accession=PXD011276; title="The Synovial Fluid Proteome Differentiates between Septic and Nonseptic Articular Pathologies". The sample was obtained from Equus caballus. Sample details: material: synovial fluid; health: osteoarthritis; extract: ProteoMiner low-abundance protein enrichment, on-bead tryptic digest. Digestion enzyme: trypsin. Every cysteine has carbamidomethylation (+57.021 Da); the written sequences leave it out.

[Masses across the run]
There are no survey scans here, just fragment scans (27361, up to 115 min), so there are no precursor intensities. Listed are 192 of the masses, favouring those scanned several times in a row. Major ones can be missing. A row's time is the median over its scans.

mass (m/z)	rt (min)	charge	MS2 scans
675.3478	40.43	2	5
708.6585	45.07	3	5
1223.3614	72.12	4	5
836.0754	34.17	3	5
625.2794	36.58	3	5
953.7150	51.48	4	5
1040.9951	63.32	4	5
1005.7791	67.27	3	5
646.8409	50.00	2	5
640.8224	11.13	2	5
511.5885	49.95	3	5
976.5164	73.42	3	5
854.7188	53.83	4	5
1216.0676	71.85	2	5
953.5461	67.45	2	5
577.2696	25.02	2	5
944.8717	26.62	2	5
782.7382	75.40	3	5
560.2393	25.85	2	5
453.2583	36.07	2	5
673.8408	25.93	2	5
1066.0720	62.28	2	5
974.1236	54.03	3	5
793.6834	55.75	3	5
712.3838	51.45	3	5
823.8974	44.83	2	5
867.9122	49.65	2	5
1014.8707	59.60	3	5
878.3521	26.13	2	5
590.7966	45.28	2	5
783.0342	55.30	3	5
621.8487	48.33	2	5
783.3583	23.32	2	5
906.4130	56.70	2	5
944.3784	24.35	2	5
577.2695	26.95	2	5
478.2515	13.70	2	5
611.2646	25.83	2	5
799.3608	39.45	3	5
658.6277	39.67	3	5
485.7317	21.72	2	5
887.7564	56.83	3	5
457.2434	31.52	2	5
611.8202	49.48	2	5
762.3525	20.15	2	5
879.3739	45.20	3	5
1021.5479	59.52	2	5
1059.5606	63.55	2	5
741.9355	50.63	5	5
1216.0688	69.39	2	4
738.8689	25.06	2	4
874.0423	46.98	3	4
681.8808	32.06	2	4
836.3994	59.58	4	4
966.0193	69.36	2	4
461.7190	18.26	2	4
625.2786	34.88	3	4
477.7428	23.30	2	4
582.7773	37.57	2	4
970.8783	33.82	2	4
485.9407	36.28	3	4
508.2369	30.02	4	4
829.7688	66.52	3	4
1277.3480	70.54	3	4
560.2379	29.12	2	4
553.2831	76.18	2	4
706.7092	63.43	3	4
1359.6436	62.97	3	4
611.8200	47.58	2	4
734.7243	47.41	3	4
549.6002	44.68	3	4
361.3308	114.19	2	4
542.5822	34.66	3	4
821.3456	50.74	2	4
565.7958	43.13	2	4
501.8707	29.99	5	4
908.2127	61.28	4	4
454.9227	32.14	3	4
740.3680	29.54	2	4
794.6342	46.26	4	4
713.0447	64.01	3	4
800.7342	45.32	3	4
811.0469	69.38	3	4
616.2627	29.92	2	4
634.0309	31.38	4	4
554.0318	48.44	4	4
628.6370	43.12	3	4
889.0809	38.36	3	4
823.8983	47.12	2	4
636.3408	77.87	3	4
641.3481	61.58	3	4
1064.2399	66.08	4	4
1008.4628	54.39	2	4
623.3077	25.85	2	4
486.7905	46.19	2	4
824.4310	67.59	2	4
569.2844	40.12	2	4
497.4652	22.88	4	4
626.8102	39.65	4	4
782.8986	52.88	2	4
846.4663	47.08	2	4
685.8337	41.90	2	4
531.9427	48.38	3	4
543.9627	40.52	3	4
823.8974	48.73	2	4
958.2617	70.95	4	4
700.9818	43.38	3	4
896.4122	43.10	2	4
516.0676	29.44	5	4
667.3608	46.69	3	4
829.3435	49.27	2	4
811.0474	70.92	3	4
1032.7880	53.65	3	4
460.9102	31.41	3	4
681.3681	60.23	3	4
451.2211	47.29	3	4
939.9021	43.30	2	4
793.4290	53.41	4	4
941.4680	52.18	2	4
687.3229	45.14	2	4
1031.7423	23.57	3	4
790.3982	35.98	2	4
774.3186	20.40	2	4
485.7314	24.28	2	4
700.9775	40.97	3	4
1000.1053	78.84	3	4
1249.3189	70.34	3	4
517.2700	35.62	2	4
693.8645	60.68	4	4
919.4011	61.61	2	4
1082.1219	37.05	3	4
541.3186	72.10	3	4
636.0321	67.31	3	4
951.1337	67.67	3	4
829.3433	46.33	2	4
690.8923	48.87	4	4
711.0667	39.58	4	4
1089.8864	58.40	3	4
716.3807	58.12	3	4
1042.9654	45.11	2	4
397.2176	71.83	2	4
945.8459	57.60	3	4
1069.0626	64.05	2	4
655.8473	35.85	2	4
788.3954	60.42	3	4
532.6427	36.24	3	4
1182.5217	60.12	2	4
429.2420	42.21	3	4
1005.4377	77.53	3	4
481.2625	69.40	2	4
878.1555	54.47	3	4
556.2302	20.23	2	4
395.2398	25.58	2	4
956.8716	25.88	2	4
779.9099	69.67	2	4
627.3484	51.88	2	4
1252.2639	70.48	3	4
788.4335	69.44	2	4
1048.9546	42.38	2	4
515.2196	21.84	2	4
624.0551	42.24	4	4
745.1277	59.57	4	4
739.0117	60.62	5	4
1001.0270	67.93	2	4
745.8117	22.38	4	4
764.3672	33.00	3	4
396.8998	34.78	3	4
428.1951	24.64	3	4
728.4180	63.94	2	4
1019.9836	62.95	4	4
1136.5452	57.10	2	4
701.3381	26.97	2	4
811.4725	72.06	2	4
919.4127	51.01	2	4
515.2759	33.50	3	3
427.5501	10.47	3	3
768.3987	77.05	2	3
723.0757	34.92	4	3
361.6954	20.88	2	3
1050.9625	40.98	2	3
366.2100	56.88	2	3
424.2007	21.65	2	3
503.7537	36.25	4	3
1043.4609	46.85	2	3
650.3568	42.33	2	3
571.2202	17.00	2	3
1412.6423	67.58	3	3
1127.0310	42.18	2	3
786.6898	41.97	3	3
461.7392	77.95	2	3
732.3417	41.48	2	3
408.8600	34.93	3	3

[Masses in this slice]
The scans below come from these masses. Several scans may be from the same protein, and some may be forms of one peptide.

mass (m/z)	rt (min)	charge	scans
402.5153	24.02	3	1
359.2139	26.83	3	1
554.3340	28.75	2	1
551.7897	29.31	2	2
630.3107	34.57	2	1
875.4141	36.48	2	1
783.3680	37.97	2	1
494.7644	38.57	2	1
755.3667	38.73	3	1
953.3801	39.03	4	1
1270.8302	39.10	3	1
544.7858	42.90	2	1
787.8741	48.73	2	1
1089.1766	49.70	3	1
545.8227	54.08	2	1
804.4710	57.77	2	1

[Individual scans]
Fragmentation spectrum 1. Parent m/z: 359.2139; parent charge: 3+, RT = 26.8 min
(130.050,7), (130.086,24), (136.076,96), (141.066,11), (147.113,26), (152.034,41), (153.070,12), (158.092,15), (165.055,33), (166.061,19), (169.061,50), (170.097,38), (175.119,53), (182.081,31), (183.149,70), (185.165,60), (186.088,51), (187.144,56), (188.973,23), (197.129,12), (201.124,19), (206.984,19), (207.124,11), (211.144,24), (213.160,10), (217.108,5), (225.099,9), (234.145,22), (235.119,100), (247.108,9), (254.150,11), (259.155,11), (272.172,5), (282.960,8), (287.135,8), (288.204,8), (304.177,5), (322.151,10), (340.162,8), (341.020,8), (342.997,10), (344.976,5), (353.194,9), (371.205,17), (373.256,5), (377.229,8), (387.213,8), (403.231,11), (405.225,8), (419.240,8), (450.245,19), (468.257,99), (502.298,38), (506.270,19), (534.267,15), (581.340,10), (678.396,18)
Ion assignments:
130.086 y1-NH3
147.113 y1
158.092 a2
169.061 b2-NH3
186.088 b2
234.145 y2
322.151 int(PHS)
353.194 y3-H2O
371.205 y3
450.245 y4-H2O
468.257 y4
581.340 y5
678.396 y6
Top hit: GQLVPLPHSK
Match confidence: 0.99
Also possible: n/a

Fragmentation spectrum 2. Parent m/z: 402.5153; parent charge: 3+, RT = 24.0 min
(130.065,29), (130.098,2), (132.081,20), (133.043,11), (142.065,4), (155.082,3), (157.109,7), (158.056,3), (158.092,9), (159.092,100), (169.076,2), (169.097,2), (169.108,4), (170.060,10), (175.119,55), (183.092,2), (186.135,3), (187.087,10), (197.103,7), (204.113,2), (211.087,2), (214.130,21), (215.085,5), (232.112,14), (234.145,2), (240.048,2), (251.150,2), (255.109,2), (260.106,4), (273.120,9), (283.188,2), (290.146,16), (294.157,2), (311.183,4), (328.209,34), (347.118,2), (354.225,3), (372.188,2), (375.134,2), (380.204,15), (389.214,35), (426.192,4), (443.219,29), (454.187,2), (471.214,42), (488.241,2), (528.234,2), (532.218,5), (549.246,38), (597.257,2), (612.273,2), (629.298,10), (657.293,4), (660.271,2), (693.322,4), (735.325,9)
Ion assignments:
133.043 imm(C(cam))
155.082 int(GP)
157.109 y1-H2O
158.092 y1-NH3
159.092 imm(W)
175.119 y1
186.135 a2
197.103 b2-NH3
214.130 b2
232.112 int(CV-CO)
260.106 int(CV)
273.120 y2-NH3
283.188 a3
290.146 y2
294.157 b3-NH3
311.183 b3
347.118 int(CW)
372.188 y3-NH3
375.134 int(CVD)
389.214 y3
443.219 a4
454.187 b4-NH3
471.214 b4
532.218 y4-NH3
549.246 y4
629.298 a5
657.293 b5
735.325 y5
Top hit: RGPCWCVDR
Match confidence: 0.99
Also possible: n/a

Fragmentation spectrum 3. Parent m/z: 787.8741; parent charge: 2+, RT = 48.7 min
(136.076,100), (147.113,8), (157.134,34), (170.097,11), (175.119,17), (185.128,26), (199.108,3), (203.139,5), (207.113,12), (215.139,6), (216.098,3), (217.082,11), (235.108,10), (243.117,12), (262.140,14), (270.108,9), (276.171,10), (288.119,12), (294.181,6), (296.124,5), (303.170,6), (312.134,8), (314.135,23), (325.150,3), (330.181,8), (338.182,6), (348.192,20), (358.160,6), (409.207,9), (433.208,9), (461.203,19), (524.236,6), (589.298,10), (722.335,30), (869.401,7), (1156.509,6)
Ion assignments:
136.076 imm(Y)
157.134 a2
185.128 b2
199.108 int(PT)
207.113 int(YA-CO)
217.082 int(SE)
235.108 int(YA)
262.140 y2
270.108 int(ASE-H2O)
276.171 int(FK)
288.119 int(ASE)
296.124 int(PTD-H2O)
314.135 int(PTD)
330.181 b3-H2O
348.192 b3
409.207 y3
461.203 int(FPTD)
524.236 y4
589.298 int(PTDFK)
722.335 y6
869.401 y7
1156.509 y10
Top hit: ALYASEAFPTDFKD
Match confidence: 0.99
Also possible: n/a

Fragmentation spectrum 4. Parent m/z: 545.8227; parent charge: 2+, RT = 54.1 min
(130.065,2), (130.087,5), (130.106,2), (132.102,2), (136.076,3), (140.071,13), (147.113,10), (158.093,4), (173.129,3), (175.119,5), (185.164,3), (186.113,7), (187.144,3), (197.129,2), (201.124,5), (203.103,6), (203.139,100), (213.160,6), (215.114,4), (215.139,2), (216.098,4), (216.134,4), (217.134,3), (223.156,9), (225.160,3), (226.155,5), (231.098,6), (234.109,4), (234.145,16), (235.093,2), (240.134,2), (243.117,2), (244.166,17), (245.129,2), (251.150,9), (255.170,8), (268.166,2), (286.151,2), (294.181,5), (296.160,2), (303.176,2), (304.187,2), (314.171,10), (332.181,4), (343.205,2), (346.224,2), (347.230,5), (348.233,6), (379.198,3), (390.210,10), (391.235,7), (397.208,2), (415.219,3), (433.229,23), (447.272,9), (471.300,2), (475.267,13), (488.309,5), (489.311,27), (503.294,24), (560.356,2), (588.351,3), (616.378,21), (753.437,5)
Ion assignments:
158.093 y1-NH3
175.119 y1
197.129 a2
215.114 y2-NH3
286.151 y3-NH3
303.176 y3
390.210 y4
447.272 a4
475.267 b4
503.294 y5
560.356 a5
588.351 b5
616.378 y6
753.437 y7
Top hit: [Gln->pyro-Glu]-QLLHLLSAGR
Match confidence: 0.99
Also possible: n/a

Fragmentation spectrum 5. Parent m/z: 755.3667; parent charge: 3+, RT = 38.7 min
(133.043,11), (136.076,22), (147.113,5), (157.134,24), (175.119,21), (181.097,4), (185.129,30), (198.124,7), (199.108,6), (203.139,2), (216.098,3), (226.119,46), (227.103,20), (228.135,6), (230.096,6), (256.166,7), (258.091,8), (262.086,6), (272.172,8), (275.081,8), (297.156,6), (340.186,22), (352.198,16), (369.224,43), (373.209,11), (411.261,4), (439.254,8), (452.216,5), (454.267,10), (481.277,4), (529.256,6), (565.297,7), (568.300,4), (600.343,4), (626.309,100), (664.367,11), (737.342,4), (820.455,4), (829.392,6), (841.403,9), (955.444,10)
Ion assignments:
133.043 imm(C(cam))
157.134 a2
175.119 y1
185.129 b2
198.124 int(PQ-CO)
199.108 int(PE-CO)
216.098 int(SQ)
226.119 int(PQ)
227.103 int(PE)
230.096 int(PC-CO)
256.166 b3
258.091 int(PC)
262.086 int(TC)
272.172 y2
275.081 int(CN)
297.156 int(APQ)
340.186 int(PEL)
352.198 y3-NH3
369.224 y3
439.254 int(PELV)
452.216 int(PQPE)
481.277 b5
529.256 y4
565.297 int(PQPEL)
568.300 int(PELVE)
626.309 y5
664.367 int(PQPELV)
737.342 y6-NH3
820.455 b8
841.403 y7
955.444 y8
Top hit: ALAPQPELVETCNSQPCPPR
Match confidence: 0.99
Also possible: n/a

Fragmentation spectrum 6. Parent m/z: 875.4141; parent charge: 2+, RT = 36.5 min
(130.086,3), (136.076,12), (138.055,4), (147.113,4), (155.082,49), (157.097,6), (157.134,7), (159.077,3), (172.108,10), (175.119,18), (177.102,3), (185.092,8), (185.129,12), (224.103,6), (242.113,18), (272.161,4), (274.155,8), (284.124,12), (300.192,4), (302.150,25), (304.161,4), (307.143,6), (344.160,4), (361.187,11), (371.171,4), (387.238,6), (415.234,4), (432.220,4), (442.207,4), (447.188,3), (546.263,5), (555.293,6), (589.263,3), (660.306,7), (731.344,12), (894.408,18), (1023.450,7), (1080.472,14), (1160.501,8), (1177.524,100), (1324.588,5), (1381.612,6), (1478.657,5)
Ion assignments:
136.076 imm(Y)
155.082 int(PG)
157.097 int(SP-CO)
157.134 a2
159.077 int(AS)
175.119 y1
185.092 int(SP)
185.129 b2
224.103 int(SPG-H2O)
242.113 int(SPG)
272.161 b3
284.124 int(PGE)
302.150 int(PGF)
304.161 y2
432.220 y3
447.188 int(PGEY)
546.263 y4
555.293 b6-H2O
589.263 y10^2+
660.306 y5
731.344 y6
894.408 y7
1023.450 y8
1080.472 y9
1160.501 y10-NH3
1177.524 y10
1324.588 y11
1381.612 y12
1478.657 y13
Top hit: LASPGFPGEYANNQER
Match confidence: 0.99
Also possible: n/a

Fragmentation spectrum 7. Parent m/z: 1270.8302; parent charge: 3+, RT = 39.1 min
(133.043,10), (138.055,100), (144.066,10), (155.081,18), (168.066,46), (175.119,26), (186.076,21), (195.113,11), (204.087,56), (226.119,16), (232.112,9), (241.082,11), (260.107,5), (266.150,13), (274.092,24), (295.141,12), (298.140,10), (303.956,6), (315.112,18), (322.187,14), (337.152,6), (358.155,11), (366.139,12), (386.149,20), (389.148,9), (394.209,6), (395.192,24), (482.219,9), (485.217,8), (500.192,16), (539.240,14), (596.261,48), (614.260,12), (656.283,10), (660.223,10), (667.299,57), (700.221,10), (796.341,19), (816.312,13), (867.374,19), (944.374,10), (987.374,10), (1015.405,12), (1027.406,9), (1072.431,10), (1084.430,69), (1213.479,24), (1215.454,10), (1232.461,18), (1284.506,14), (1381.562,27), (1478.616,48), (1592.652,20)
Ion assignments:
133.043 a1
155.081 int(PG)
175.119 y1
195.113 int(PP)
226.119 int(PGA)
232.112 int(CV-CO)
260.107 int(CV)
266.150 int(PPA)
298.140 int(PAE)
315.112 b3
322.187 y2
386.149 int(AGCP)
389.148 int(CVE)
395.192 int(PPAE)
482.219 y3
485.217 int(PGACV)
500.192 int(PGCGQ)
539.240 y4
596.261 y5
614.260 int(PGACVE)
660.223 b6
667.299 y6
700.221 b7-NH3
796.341 y7
816.312 b8
867.374 y8
944.374 b9
1015.405 b10
1027.406 y9
1072.431 b11
1084.430 y10
1213.479 y11
1232.461 b12
1284.506 y12
1381.562 y13
1478.616 y14
1592.652 y16
Top hit: CPGCGQGVQAGCPGACVEEEDGGPPAEGCAEAGGCFR
Match confidence: 0.99
Also possible: n/a

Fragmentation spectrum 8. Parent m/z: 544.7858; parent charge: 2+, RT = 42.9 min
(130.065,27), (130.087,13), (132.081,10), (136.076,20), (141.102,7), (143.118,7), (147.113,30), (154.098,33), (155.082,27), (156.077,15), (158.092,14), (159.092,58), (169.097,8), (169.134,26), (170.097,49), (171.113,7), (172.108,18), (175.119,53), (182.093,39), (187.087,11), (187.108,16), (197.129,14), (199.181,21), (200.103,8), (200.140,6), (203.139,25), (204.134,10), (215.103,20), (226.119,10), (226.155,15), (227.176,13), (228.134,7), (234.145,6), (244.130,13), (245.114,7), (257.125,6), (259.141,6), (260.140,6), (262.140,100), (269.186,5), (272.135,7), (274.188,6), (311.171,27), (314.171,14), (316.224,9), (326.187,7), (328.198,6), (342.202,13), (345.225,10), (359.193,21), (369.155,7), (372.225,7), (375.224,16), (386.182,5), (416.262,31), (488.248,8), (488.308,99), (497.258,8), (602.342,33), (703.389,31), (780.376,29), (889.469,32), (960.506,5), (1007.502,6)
Ion assignments:
158.092 y1-NH3
159.092 imm(W)
172.108 a2
175.119 y1
182.093 b2-H2O
200.103 b2
274.188 y2
328.198 y3-NH3
345.225 y3
369.155 b3-NH3
386.182 b3
416.262 y4
602.342 y5
703.389 y6
889.469 y7
960.506 y8
Top hit: QAWTWAAVR
Match confidence: 0.99
Also possible: n/a

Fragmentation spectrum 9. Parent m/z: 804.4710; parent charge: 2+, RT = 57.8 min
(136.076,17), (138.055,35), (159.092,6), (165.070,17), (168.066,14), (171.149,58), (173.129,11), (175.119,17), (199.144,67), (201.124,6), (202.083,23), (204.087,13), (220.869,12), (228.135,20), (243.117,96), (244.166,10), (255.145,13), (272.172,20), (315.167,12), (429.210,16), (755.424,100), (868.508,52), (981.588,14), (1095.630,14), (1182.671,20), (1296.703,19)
Ion assignments:
171.149 a2
175.119 y1
199.144 b2
202.083 int(NS)
228.135 int(IN)
255.145 y2-NH3
272.172 y2
315.167 int(INS)
429.210 int(INSN)
755.424 y6
868.508 y7
981.588 y8
1095.630 y9
1182.671 y10
1296.703 y11
Top hit: VVINSNILPICLPR
Match confidence: 0.99
Also possible: n/a

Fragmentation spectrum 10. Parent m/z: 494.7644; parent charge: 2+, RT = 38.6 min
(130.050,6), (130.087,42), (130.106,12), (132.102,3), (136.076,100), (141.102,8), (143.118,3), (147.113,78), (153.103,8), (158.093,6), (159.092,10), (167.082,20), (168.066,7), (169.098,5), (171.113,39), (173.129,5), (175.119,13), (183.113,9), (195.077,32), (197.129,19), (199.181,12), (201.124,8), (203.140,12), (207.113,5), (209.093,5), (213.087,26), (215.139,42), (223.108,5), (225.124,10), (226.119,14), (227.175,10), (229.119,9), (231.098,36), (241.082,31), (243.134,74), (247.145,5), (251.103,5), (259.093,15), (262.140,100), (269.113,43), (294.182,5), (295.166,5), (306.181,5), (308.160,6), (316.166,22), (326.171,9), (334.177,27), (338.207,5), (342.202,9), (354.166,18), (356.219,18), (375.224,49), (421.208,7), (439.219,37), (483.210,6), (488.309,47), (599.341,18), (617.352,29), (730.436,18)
Ion assignments:
130.087 y1-NH3
147.113 y1
231.098 a2
241.082 b2-H2O
259.093 b2
262.140 y2
338.207 int(LEL-H2O)
342.202 int(LLD)
354.166 b3-H2O
356.219 int(LEL)
375.224 y3
483.210 b4-H2O
488.309 y4
599.341 y5-H2O
617.352 y5
730.436 y6
Top hit: EELELLDK
Match confidence: 0.99
Also possible: n/a

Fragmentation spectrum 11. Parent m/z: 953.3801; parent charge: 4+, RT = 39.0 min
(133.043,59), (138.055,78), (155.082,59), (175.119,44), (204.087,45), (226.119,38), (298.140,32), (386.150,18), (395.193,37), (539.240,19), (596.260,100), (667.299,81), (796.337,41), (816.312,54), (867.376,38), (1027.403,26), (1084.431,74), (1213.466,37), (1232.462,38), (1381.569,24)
Same neutral mass as scan 7, in a different charge state and at about the same time. The peaks in common include that scan's y5, y6, y7, y8, y9, y10, y11 and y13.
Ion assignments:
133.043 a1
155.082 int(PG)
175.119 y1
226.119 int(PGA)
298.140 int(PAE)
386.150 int(AGCP)
395.193 int(PPAE)
539.240 y4
596.260 y5
667.299 y6
796.337 y7
816.312 b8
867.376 y8
1027.403 y9
1084.431 y10
1213.466 y11
1232.462 b12
1381.569 y13
Top hit: CPGCGQGVQAGCPGACVEEEDGGPPAEGCAEAGGCFR
Match confidence: 0.90
Also possible: n/a

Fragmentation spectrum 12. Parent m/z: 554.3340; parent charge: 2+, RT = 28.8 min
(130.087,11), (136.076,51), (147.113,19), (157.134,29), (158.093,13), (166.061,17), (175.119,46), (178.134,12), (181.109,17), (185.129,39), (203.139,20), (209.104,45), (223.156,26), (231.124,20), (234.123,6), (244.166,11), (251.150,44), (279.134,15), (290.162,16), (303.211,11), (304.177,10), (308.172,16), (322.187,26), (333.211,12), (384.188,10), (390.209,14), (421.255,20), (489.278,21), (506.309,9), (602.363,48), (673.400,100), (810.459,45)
Ion assignments:
157.134 a2
158.093 y1-NH3
175.119 y1
181.109 int(HA-CO)
185.129 b2
209.104 int(HA)
223.156 int(IH-CO)
251.150 int(IH)
322.187 int(AIH)
390.209 y3
421.255 int(HALV)
489.278 y4
506.309 b5
602.363 y5
673.400 y6
810.459 y7
Top hit: IAIHALVTNR
Match confidence: 0.99
Also possible: n/a

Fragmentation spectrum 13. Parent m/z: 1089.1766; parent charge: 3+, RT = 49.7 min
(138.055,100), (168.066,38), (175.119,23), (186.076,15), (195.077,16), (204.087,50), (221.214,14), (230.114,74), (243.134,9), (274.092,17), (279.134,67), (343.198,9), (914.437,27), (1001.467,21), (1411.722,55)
Ion assignments:
175.119 y1
230.114 b2
243.134 int(LE)
343.198 b3
914.437 y8
1001.467 y9
1411.722 y13
Top hit: TQLEFMSEQCAETNGKPLSLSPGSTSFYR
Match confidence: 0.90
Also possible: n/a

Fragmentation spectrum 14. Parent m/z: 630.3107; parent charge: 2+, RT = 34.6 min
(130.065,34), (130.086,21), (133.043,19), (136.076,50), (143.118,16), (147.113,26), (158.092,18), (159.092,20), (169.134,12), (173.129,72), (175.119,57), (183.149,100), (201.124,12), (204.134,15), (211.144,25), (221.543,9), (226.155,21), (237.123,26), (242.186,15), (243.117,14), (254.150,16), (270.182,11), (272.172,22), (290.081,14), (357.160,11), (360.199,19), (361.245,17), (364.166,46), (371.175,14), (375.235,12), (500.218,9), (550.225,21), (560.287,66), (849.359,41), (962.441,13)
Ion assignments:
130.086 y1-NH3
133.043 imm(C(cam))
147.113 y1
173.129 a2
201.124 b2
204.134 y2
270.182 a3
357.160 int(PVC)
364.166 y3
371.175 int(PIC)
500.218 int(PICE)
560.287 y5
849.359 y7
962.441 y8
Top hit: SLPICEPVCGK
Match confidence: 0.99
Also possible: n/a

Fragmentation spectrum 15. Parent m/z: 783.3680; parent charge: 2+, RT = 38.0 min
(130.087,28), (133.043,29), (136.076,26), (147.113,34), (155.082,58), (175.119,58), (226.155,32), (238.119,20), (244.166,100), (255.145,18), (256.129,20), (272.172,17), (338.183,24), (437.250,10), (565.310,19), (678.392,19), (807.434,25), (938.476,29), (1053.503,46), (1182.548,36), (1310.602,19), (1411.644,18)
Ion assignments:
136.076 imm(Y)
155.082 b2
175.119 y1
238.119 b3-H2O
256.129 b3
338.183 y2
437.250 y3
565.310 y4
678.392 y5
807.434 y6
938.476 y7
1053.503 y8
1182.548 y9
1310.602 y10
1411.644 y11
Top hit: GPTQEDMEIQVYR
Match confidence: 0.99
Also possible: n/a

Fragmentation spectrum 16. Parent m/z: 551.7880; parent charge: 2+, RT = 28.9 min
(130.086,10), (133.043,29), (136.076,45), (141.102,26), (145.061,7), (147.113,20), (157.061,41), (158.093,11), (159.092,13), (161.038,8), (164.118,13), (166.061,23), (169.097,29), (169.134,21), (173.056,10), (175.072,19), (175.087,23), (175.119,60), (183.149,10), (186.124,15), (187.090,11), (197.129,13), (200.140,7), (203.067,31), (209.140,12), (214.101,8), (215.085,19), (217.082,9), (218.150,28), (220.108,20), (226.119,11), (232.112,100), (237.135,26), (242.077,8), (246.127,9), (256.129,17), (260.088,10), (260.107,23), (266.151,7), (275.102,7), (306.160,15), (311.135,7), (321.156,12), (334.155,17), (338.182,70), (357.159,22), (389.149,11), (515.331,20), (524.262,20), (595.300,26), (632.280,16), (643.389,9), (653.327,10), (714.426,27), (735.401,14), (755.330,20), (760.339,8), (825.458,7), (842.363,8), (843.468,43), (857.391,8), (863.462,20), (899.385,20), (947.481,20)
Ion assignments:
133.043 a1
158.093 y1-NH3
175.119 y1
232.112 a2
260.107 b2
389.149 b3
515.331 y5
643.389 y6
714.426 y7
825.458 y8-H2O
843.468 y8
Top hit: CVEAQGGLLR
Match confidence: 0.99
Also possible: n/a

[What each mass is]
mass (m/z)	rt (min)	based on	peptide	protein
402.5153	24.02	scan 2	RGPCWCVDR	IGFBP6
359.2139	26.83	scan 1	GQLVPLPHSK	ADAMTS13
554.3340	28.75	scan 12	IAIHALVTNR	ADAMTS13
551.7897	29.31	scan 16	CVEAQGGLLR	ADAMTS13
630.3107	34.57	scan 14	SLPICEPVCGK	MASP2
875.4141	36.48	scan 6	LASPGFPGEYANNQER	MASP2
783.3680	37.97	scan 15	GPTQEDMEIQVYR	ADAMTS13
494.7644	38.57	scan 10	EELELLDK	SERPINA3
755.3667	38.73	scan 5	ALAPQPELVETCNSQPCPPR	ADAMTS13
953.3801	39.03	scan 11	CPGCGQGVQAGCPGACVEEEDGGPPAEGCAEAGGCFR	IGFBP6
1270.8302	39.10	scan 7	CPGCGQGVQAGCPGACVEEEDGGPPAEGCAEAGGCFR	IGFBP6
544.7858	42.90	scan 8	QAWTWAAVR	ADAMTS13
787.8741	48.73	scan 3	ALYASEAFPTDFKD	SERPINA3
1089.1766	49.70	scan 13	TQLEFMSEQCAETNGKPLSLSPGSTSFYR	ADAMTS13
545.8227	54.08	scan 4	[Gln->pyro-Glu]-QLLHLLSAGR	ADAMTS13
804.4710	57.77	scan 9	VVINSNILPICLPR	MASP2

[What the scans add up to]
- Scans 1, 4, 5, 8, 12, 13, 15 and 16: 8 peptides of ADAM metallopeptidase with thrombospondin type 1 motif 13 (ADAMTS13, A0A9L0SAN3). These scans cover residues 405-414, 577-605, 783-795, 820-828, 905-914, 923-942, 1117-1126 and 1527-1536 of its 1610 residues.
- Scans 2, 7 and 11: 2 peptides of Insulin-like growth factor-binding protein 6 (IGFBP6, A0A9L0RQ35). These scans cover residues 58-94 and 236-244 of its 267 residues.
- Scans 3 and 10: 2 peptides of Serpin family A member 3 (SERPINA3, F6ZLR1). These scans cover residues 195-202 and 209-222 of its 474 residues.
- Scans 6, 9 and 14: 3 peptides of Complement C1s subcomponent (MASP2, F6YAM5). These scans cover residues 30-45, 427-437 and 543-556 of its 687 residues.